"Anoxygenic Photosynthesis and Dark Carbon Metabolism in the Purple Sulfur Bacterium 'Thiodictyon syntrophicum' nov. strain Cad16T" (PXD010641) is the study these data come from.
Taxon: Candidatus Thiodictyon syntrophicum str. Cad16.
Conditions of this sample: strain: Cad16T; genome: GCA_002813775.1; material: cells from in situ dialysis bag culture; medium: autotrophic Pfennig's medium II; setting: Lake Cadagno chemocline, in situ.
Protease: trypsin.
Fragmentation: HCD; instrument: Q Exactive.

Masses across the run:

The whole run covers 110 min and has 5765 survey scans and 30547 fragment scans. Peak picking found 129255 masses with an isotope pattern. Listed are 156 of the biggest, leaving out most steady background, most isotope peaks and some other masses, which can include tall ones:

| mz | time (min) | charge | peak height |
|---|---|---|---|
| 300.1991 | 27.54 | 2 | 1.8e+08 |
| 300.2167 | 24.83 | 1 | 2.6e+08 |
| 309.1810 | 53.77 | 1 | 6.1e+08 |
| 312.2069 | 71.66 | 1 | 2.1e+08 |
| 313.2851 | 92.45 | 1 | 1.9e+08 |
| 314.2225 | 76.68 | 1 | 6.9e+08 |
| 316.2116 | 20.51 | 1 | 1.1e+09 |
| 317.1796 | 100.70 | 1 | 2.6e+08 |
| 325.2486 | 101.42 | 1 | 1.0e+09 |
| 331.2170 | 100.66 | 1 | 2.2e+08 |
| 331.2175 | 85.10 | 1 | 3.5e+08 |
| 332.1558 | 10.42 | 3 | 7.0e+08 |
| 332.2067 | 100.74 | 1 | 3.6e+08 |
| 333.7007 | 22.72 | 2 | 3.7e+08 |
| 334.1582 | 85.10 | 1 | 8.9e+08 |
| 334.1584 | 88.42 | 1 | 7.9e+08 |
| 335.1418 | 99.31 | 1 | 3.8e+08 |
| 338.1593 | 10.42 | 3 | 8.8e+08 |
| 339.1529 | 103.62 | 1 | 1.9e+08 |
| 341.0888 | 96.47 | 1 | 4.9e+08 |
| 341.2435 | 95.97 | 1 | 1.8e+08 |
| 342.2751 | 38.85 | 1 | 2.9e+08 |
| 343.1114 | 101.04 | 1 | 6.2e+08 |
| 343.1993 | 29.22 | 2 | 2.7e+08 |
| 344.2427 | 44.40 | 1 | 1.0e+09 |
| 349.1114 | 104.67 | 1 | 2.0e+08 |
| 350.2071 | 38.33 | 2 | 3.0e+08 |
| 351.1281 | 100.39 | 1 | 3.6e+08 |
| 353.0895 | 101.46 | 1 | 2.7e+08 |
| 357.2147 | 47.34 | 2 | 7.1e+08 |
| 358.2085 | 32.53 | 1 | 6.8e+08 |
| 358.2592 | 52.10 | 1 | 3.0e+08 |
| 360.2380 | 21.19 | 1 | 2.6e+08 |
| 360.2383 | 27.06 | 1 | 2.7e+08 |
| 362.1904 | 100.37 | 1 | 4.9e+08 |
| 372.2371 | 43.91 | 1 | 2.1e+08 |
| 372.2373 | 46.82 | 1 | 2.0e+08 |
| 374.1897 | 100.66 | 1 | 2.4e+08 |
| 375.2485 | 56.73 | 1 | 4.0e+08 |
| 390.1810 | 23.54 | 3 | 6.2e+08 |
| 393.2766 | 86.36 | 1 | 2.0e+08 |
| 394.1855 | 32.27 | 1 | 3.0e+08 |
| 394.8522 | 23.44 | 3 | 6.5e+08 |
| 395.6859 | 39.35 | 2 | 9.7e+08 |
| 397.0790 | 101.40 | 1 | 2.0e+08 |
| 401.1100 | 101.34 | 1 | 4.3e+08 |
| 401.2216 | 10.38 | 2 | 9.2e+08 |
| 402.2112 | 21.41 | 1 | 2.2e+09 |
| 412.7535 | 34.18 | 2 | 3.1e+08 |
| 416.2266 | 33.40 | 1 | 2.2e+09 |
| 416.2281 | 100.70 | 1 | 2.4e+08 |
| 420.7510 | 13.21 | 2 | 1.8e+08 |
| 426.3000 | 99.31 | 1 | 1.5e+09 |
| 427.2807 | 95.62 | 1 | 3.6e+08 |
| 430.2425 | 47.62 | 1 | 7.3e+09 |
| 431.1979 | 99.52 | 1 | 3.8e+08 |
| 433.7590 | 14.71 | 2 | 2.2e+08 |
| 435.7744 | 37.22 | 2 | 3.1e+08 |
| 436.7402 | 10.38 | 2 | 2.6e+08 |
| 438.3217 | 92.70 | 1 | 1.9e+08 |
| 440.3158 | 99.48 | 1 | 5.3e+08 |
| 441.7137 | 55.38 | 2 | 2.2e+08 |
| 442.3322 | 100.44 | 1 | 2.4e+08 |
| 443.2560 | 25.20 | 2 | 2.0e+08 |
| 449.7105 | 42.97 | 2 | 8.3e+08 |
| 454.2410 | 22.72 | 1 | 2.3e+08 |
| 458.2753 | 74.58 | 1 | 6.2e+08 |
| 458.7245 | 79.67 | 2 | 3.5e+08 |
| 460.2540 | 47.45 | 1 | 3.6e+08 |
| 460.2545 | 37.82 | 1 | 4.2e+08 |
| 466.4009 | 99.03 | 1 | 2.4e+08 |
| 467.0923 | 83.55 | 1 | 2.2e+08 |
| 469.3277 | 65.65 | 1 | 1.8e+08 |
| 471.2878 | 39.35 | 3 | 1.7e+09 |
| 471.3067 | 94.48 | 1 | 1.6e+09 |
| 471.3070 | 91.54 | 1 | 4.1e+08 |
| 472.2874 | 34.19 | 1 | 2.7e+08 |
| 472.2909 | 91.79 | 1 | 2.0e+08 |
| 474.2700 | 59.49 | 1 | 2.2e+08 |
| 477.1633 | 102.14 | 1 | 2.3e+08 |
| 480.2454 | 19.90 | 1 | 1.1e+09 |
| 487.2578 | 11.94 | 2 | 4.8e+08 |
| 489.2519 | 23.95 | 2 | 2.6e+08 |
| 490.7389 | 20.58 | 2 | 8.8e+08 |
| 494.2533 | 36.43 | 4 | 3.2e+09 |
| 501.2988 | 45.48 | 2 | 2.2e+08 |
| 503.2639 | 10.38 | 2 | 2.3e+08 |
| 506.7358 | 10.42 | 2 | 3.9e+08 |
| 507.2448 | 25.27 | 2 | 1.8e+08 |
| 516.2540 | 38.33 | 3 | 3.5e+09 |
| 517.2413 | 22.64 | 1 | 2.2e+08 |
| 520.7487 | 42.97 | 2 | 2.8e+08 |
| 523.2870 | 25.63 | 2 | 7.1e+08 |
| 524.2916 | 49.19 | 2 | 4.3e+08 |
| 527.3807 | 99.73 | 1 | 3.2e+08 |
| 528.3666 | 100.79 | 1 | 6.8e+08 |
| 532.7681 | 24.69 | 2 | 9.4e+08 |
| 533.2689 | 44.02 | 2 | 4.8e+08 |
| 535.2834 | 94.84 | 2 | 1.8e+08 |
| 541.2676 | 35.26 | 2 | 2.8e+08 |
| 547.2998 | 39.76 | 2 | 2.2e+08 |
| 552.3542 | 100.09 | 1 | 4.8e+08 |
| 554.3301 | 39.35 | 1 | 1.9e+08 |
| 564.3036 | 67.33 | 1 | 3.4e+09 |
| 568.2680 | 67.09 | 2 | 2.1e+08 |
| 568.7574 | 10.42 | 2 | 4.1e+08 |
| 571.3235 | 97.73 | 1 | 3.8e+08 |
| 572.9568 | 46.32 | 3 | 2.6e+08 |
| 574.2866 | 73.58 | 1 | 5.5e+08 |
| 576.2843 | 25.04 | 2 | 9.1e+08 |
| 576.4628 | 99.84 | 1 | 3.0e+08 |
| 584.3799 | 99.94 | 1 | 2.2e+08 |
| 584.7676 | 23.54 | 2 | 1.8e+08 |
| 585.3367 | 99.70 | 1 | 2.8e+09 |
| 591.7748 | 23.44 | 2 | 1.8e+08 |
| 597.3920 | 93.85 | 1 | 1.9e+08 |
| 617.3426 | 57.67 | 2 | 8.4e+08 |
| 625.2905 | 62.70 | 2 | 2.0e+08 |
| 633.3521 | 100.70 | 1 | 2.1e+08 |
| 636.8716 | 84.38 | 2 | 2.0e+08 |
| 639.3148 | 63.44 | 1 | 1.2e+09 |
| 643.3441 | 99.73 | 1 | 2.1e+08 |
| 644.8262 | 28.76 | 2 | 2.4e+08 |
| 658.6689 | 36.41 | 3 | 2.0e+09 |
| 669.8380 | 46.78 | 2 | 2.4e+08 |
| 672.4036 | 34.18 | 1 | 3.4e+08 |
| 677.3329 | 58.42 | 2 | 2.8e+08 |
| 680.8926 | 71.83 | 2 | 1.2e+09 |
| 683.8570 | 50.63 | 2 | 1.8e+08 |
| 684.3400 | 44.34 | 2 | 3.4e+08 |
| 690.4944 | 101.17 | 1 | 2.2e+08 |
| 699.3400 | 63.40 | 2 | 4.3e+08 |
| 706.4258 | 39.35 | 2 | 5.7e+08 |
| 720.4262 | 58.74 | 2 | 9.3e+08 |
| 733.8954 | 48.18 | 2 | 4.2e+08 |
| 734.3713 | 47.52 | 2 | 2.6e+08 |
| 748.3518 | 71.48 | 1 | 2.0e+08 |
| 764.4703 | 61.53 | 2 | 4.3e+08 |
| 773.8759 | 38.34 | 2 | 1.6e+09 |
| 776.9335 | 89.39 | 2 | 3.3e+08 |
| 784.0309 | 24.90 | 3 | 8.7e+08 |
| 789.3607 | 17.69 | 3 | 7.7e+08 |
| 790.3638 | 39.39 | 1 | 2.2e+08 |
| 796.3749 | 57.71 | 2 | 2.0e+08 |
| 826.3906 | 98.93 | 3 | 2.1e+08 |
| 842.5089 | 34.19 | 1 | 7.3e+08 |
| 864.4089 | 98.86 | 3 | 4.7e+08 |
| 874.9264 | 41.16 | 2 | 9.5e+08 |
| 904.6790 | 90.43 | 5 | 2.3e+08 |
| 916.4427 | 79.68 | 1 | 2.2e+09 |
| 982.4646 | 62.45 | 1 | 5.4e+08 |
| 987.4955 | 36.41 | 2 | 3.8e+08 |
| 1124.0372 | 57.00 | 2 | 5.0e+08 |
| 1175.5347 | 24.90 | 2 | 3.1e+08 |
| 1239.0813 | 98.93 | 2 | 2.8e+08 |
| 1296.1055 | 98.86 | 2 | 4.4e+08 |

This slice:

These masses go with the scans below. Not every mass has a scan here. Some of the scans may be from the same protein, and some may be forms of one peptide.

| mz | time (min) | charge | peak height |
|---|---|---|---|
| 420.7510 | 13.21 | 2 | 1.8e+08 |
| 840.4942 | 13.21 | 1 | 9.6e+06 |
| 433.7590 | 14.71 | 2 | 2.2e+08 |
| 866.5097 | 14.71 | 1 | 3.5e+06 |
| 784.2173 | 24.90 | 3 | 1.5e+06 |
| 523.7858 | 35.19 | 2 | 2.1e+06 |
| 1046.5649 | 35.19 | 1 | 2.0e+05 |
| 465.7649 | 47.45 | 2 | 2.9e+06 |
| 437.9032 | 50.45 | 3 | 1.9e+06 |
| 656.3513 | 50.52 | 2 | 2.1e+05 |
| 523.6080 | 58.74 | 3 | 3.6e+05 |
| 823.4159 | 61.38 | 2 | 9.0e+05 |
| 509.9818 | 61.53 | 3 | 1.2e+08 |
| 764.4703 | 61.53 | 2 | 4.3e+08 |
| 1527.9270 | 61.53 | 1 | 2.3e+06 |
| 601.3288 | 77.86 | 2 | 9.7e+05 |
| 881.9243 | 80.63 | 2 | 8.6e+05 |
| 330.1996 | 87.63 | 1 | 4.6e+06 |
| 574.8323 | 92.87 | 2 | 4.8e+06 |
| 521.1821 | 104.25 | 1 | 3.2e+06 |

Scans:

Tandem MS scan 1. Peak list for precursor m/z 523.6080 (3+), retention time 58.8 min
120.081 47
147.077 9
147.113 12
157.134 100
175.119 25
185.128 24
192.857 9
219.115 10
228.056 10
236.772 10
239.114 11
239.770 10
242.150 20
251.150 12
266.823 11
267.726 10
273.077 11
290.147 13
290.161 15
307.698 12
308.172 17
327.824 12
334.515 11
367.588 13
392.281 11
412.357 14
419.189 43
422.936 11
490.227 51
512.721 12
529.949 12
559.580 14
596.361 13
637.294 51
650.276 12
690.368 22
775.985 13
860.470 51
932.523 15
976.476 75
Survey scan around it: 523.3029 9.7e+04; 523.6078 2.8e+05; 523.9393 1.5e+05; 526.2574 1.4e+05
Annotation:
y1: 175.12
y2: 290.15
y3: 419.19
y4: 490.23
y5: 637.29
y8: 976.48
b2: 185.13
b3: 242.15
b9: 932.52
a2: 157.13
int FA: 219.12
int HT: 239.11
int LH: 251.15
int GLH: 308.17
imm F: 120.08
Top candidate: AIGLHTPEIFAEDR 0.99
From: Aminoglycoside phosphotransferase (THSYN_05105, A0A2K8U480, Candidatus Thiodictyon)

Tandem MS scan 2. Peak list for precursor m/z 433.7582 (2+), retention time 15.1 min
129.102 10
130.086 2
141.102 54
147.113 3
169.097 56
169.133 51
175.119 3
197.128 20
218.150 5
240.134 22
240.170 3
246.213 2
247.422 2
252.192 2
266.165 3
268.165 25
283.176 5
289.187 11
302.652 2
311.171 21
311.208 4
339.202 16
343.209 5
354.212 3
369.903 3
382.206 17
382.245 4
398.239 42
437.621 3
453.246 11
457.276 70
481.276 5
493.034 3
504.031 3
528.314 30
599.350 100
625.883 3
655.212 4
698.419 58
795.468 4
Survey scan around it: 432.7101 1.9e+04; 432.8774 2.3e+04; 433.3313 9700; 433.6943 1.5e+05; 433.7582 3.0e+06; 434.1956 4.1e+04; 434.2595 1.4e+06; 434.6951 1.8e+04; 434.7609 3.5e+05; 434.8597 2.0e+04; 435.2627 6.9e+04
Annotation:
y1: 147.11
y2: 218.15
y3: 289.19
y5: 457.28
y6: 528.31
y7: 599.35
y8: 698.42
y9: 795.47
y9++: 398.24
b2: 169.10
b3: 268.17
b4: 339.20
y1-H2O: 129.10
y1-NH3: 130.09
a2: 141.10
a3: 240.17
a4: 311.21
int PV-CO: 169.13
int PV: 197.13
int AAP: 240.13
int AAPA: 311.17
Top candidate: APVAAPAAAK 0.99
From: Antenna complex alpha/beta subunit domain-containing protein (THSYN_31120, A0A2K8UJJ5, Candidatus Thiodictyon)

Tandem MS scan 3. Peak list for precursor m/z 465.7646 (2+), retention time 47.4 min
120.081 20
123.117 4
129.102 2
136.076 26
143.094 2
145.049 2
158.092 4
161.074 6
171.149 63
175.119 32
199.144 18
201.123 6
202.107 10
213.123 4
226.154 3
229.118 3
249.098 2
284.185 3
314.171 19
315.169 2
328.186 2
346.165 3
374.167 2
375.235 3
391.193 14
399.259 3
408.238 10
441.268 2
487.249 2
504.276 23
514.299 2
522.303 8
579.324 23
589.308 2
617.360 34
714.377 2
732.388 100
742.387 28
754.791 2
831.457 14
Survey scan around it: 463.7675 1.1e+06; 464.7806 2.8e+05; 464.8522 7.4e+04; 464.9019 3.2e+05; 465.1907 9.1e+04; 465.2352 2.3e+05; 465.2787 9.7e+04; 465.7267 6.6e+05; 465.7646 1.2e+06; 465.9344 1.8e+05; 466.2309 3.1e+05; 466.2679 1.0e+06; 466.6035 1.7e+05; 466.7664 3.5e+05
Annotation:
y1: 175.12
y3: 391.19
y4: 504.28
y5: 617.36
y6: 732.39
y7: 831.46
b2: 199.14
b3: 314.17
y1-NH3: 158.09
y3-NH3: 374.17
y4-NH3: 487.25
y6-H2O: 714.38
a2: 171.15
int DL-CO: 201.12
int DL: 229.12
int VDL: 328.19
int VDLL: 441.27
Top candidate: VVDLLTDR 0.99
From: Adenylosuccinate synthetase (purA, A0A2K8U9X3, Candidatus Thiodictyon)

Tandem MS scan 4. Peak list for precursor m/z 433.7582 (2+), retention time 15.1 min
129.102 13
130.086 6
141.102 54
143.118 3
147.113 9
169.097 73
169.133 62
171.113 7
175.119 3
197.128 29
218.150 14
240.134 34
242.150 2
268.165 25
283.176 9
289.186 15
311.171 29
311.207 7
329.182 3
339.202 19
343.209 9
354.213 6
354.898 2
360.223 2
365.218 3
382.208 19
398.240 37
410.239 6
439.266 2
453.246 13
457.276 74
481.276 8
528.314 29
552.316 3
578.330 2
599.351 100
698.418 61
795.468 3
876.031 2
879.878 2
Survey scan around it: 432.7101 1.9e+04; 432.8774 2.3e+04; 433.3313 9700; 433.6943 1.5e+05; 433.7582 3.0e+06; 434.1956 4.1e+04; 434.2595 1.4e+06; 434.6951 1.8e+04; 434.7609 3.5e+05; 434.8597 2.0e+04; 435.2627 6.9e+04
The same precursor as scan 2 and at about the same time. Recurring here: scan 2's y2, y3, y5, y6, y7, y8, y9 and y9++.
Annotation:
y1: 147.11
y2: 218.15
y3: 289.19
y4: 360.22
y5: 457.28
y6: 528.31
y7: 599.35
y8: 698.42
y9: 795.47
y9++: 398.24
b2: 169.10
b3: 268.17
b4: 339.20
b5: 410.24
b7: 578.33
y1-H2O: 129.10
y1-NH3: 130.09
a2: 141.10
a4: 311.21
int VA-CO: 143.12
int PV-CO: 169.13
int VA: 171.11
int PV: 197.13
int AAP: 240.13
int VAA: 242.15
int AAPA: 311.17
Top candidate: APVAAPAAAK 0.99
From: Antenna complex alpha/beta subunit domain-containing protein (THSYN_31120, A0A2K8UJJ5, Candidatus Thiodictyon)

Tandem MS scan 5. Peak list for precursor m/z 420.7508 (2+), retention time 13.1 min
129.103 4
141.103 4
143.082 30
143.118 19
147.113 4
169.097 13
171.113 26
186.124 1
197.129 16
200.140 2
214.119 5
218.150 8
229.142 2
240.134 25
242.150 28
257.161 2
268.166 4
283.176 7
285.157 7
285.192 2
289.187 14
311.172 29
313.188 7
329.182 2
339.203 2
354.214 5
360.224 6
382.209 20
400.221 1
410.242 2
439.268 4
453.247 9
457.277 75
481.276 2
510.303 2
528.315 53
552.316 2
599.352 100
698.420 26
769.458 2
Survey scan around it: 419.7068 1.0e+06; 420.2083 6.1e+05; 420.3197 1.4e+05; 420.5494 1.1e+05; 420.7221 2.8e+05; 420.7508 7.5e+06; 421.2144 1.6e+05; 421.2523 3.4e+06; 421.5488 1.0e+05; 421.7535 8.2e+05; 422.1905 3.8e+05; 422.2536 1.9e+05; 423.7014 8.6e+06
Annotation:
y1: 147.11
y2: 218.15
y3: 289.19
y4: 360.22
y5: 457.28
y5++: 229.14
y6: 528.32
y7: 599.35
y8: 698.42
y9: 769.46
b2: 143.08
b3: 242.15
b4: 313.19
b6: 481.28
b7: 552.32
y1-H2O: 129.10
y2-H2O: 200.14
a4: 285.19
int AP-CO: 141.10
int AV-CO: 143.12
int AP: 169.10
int AV: 171.11
int AAA: 214.12
int AAP: 240.13
int AAPA: 311.17
int VAAP: 339.20
Top candidate: AAVAAPAAAK 0.99
From: Antenna complex alpha/beta subunit domain-containing protein (THSYN_31120, A0A2K8UJJ5, Candidatus Thiodictyon)

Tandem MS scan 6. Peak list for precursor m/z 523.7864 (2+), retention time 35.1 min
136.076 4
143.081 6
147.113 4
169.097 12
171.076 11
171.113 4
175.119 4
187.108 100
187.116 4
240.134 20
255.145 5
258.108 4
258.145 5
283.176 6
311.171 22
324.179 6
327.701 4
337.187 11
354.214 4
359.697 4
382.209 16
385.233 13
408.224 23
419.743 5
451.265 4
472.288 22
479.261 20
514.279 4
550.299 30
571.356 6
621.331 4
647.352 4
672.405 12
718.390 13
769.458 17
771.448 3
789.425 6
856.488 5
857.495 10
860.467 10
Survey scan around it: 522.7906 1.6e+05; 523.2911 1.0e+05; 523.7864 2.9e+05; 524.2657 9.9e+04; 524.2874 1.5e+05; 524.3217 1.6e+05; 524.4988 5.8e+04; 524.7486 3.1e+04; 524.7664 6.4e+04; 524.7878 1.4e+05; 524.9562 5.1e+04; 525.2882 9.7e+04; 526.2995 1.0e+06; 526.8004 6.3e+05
Annotation:
y2: 187.11
y3: 258.15
b2: 169.10
b3: 240.13
b4: 311.17
b5: 382.21
b6: 479.26
b7: 550.30
b8: 647.35
b9: 718.39
b10: 789.43
b11: 860.47
a4: 283.18
a5: 354.21
a6: 451.27
int AA: 143.08
int APAP: 337.19
int PAAAP: 408.22
Top candidate: APAAAPAPAAAPA 0.99
From: Antenna complex alpha/beta subunit domain-containing protein (THSYN_31120, A0A2K8UJJ5, Candidatus Thiodictyon)

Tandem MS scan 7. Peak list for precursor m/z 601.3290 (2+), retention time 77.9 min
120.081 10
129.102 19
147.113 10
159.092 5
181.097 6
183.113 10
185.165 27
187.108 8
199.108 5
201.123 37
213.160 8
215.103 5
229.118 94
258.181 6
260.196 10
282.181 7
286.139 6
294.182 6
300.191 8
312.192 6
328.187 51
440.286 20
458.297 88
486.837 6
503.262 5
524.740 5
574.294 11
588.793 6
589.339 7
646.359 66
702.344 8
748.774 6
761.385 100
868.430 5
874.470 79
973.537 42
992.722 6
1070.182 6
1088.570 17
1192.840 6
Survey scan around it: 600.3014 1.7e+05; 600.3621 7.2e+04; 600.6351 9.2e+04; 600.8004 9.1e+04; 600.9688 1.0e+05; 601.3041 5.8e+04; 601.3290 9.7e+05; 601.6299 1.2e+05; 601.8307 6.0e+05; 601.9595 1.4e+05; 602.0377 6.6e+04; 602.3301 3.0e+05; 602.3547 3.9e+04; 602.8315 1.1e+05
Annotation:
y1: 147.11
y2: 260.20
y4: 458.30
y5: 589.34
y6: 646.36
y7: 761.39
y8: 874.47
y9: 973.54
y10: 1088.57
b2: 229.12
b3: 328.19
y1-H2O: 129.10
y4-H2O: 440.29
a2: 201.12
a3: 300.19
int PT-H2O: 181.10
int VL-CO: 185.17
int DV-CO: 187.11
int PT: 199.11
int VL: 213.16
int DV: 215.10
int LDG: 286.14
int PTL-H2O: 294.18
int PTL: 312.19
Top candidate: LDVLDGMPTLK 0.99
From: Adenylosuccinate synthetase (purA, A0A2K8U9X3, Candidatus Thiodictyon)

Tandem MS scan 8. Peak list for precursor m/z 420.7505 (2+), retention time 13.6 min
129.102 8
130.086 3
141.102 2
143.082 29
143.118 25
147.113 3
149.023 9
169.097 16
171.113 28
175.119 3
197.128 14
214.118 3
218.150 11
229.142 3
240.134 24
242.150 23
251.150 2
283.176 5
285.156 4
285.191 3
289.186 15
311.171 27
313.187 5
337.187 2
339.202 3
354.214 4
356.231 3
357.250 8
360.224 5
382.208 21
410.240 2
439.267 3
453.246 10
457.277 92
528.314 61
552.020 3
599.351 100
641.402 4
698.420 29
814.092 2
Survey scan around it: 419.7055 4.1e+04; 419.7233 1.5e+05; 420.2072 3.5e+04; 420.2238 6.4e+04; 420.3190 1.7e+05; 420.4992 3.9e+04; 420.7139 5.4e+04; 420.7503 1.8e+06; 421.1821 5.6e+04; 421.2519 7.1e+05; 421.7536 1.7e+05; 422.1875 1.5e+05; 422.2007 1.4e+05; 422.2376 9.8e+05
The same precursor as scan 5. Shared peaks include scan 5's y2, y3, y4, y5, y5++, y6, y7 and y8.
Annotation:
y1: 147.11
y2: 218.15
y3: 289.19
y4: 360.22
y5: 457.28
y5++: 229.14
y6: 528.31
y7: 599.35
y8: 698.42
b2: 143.08
b3: 242.15
b4: 313.19
y1-H2O: 129.10
y1-NH3: 130.09
a4: 285.19
int AP-CO: 141.10
int AV-CO: 143.12
int AP: 169.10
int AV: 171.11
int AAA: 214.12
int AAP: 240.13
int AAPA: 311.17
int VAAP: 339.20
Top candidate: AAVAAPAAAK 0.99
From: Antenna complex alpha/beta subunit domain-containing protein (THSYN_31120, A0A2K8UJJ5, Candidatus Thiodictyon)

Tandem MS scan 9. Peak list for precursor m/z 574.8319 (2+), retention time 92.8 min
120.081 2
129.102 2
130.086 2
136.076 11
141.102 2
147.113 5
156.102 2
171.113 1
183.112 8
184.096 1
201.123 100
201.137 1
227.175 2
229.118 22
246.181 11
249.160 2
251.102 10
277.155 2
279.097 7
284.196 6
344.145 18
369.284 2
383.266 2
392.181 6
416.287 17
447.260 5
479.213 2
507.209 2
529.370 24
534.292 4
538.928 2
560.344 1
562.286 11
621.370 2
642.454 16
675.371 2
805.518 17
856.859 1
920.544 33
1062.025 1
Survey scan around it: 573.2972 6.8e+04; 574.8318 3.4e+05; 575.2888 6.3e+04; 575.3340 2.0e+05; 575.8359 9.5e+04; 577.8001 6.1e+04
Annotation:
y1: 147.11
y2: 246.18
y4: 416.29
y5: 529.37
y6: 642.45
y7: 805.52
y8: 920.54
b2: 229.12
b3: 344.15
b4: 507.21
y1-H2O: 129.10
y1-NH3: 130.09
a2: 201.12
a4: 479.21
int LG: 171.11
int IL: 227.18
int YI-CO: 249.16
int DY-CO: 251.10
int YI: 277.16
int DY: 279.10
int ILG: 284.20
int LGIV: 383.27
int LDY: 392.18
int YILG: 447.26
imm Y: 136.08
Top candidate: DLDYILGIVK 0.99
From: Adenylosuccinate synthetase (purA, A0A2K8U9X3, Candidatus Thiodictyon)

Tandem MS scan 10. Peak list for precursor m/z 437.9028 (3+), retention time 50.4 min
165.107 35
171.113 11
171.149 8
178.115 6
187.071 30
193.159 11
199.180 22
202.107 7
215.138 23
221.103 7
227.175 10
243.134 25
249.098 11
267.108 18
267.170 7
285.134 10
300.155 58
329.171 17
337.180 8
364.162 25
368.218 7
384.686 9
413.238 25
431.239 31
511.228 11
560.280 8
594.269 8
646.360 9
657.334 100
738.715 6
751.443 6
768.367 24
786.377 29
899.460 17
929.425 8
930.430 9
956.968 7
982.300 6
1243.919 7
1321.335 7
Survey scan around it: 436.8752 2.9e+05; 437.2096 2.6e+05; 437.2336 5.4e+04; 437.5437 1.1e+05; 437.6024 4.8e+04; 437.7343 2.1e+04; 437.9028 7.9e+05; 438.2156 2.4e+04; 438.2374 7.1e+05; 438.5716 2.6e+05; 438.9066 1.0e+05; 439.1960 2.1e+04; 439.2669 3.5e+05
Annotation:
y3: 431.24
y4: 560.28
y5: 657.33
y5++: 329.17
y6: 786.38
y7: 899.46
b2: 171.11
b3: 300.16
b4: 413.24
y6-H2O: 768.37
y6-H2O++: 384.69
int GE: 187.07
int LL-CO: 199.18
int EL-CO: 215.14
int LL: 227.18
int EL: 243.13
int EH-H2O: 249.10
int EH: 267.11
int HF: 285.13
int PEH: 364.16
int PEHF: 511.23
Top candidate: LGELLEPEHFK 0.99
From: Adenylosuccinate synthetase (purA, A0A2K8U9X3, Candidatus Thiodictyon)

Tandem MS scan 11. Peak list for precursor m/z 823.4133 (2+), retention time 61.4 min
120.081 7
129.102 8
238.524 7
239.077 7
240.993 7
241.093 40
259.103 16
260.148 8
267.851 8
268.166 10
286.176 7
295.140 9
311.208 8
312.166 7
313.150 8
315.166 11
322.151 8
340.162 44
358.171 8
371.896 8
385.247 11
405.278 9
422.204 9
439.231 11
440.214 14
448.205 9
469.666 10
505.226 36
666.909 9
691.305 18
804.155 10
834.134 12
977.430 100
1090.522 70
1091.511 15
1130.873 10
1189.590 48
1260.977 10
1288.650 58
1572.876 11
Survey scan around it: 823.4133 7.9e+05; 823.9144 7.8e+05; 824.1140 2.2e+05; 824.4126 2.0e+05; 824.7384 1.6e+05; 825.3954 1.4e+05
Annotation:
y4: 448.21
y5: 505.23
y6: 691.31
y9: 977.43
y10: 1090.52
y11: 1189.59
y12: 1288.65
b3: 259.10
b4: 358.17
y1-H2O: 129.10
y3-H2O: 315.17
b3-H2O: 241.09
b4-H2O: 340.16
b5-H2O: 439.23
b5-NH3: 440.21
int SVV-H2O: 268.17
int SVV: 286.18
int SVVV: 385.25
Top candidate: GNSVVVIGTQWGDEGK 0.99
From: Adenylosuccinate synthetase (purA, A0A2K8U9X3, Candidatus Thiodictyon)

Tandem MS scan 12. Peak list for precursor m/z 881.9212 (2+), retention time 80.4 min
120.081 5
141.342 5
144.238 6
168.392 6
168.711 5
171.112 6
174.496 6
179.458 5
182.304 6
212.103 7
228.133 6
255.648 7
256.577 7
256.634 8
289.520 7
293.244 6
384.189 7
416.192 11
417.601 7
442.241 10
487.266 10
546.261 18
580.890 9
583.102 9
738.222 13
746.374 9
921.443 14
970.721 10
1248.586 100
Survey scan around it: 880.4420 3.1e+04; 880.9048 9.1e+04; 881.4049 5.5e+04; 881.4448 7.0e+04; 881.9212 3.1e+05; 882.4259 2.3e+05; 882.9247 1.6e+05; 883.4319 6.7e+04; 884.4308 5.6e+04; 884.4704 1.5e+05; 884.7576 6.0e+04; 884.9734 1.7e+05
Annotation:
y5: 546.26
y8: 921.44
y11: 1248.59
int GGP: 212.10
imm F: 120.08
Top candidate: VGGGPFPTELFDAQGDR 0.60; alternatively other 0.40
From: Adenylosuccinate synthetase (purA, A0A2K8U9X3, Candidatus Thiodictyon), if the peptide is right

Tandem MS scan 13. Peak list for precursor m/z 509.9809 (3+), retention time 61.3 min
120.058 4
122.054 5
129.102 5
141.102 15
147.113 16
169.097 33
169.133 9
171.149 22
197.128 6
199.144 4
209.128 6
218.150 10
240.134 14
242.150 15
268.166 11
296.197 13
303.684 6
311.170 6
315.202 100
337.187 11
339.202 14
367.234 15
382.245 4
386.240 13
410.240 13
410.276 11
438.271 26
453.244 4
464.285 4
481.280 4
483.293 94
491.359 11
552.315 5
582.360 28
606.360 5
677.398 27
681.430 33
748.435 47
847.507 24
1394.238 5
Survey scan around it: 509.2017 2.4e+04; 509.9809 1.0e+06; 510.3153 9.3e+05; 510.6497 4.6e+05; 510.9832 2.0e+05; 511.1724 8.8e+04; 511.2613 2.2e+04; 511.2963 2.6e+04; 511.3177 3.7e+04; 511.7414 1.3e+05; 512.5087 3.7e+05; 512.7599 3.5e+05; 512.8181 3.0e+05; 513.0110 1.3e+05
Annotation:
y1: 147.11
y2: 218.15
y3: 315.20
y4: 386.24
y5: 483.29
y5++: 242.15
y6: 582.36
y7: 681.43
b2: 169.10
b3: 268.17
b4: 367.23
b5: 438.27
b7: 606.36
b8: 677.40
b9: 748.44
b10: 847.51
y1-H2O: 129.10
a2: 141.10
a5: 410.28
int PV-CO: 169.13
int VV-CO: 171.15
int PV: 197.13
int VV: 199.14
int AAP: 240.13
int PVV: 296.20
int AAPA: 311.17
int PAPA: 337.19
int VAAP: 339.20
Top candidate: APVVAAPAAVVVPAPAK 0.98
From: Antenna complex alpha/beta subunit domain-containing protein (THSYN_31120, A0A2K8UJJ5, Candidatus Thiodictyon)

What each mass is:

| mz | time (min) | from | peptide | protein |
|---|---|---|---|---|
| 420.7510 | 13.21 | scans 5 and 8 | AAVAAPAAAK | Antenna complex alpha/beta subunit domain-containing protein (A0A2K8UJJ5) |
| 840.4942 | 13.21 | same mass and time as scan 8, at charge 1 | AAVAAPAAAK | Antenna complex alpha/beta subunit domain-containing protein (A0A2K8UJJ5) |
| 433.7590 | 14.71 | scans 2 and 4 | APVAAPAAAK | Antenna complex alpha/beta subunit domain-containing protein (A0A2K8UJJ5) |
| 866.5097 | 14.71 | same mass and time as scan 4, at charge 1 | APVAAPAAAK | Antenna complex alpha/beta subunit domain-containing protein (A0A2K8UJJ5) |
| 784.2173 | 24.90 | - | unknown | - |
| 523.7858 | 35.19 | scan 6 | APAAAPAPAAAPA | Antenna complex alpha/beta subunit domain-containing protein (A0A2K8UJJ5) |
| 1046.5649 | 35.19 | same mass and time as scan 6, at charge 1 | APAAAPAPAAAPA | Antenna complex alpha/beta subunit domain-containing protein (A0A2K8UJJ5) |
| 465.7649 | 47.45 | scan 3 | VVDLLTDR | purA |
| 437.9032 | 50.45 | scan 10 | LGELLEPEHFK | purA |
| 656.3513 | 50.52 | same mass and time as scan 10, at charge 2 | LGELLEPEHFK | purA |
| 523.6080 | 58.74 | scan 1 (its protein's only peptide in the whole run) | AIGLHTPEIFAEDR | Aminoglycoside phosphotransferase (A0A2K8U480) (rests on one peptide) |
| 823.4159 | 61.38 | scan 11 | GNSVVVIGTQWGDEGK | purA |
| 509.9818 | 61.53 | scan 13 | APVVAAPAAVVVPAPAK | Antenna complex alpha/beta subunit domain-containing protein (A0A2K8UJJ5) |
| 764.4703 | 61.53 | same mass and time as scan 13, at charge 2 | APVVAAPAAVVVPAPAK | Antenna complex alpha/beta subunit domain-containing protein (A0A2K8UJJ5) |
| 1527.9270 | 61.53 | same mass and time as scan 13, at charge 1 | APVVAAPAAVVVPAPAK | Antenna complex alpha/beta subunit domain-containing protein (A0A2K8UJJ5) |
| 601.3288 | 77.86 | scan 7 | LDVLDGMPTLK | purA |
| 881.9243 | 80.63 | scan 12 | VGGGPFPTELFDAQGDR (uncertain) | purA, if the peptide is right |
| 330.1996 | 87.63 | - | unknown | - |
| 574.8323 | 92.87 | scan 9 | DLDYILGIVK | purA |
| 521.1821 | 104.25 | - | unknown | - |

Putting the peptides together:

- Scans 2, 4, 5, 6, 8 and 13: 4 peptides of Antenna complex alpha/beta subunit domain-containing protein (THSYN_31120, A0A2K8UJJ5, Candidatus Thiodictyon). These scans cover residues 64-96 and 100-116 of its 116 residues.
- Scans 3, 7, 9, 10 and 11: 5 peptides of Adenylosuccinate synthetase (purA, A0A2K8U9X3, Candidatus Thiodictyon). These scans cover residues 2-17, 20-27, 149-159, 259-268 and 333-343 of its 434 residues. Scan 12 may belong here too.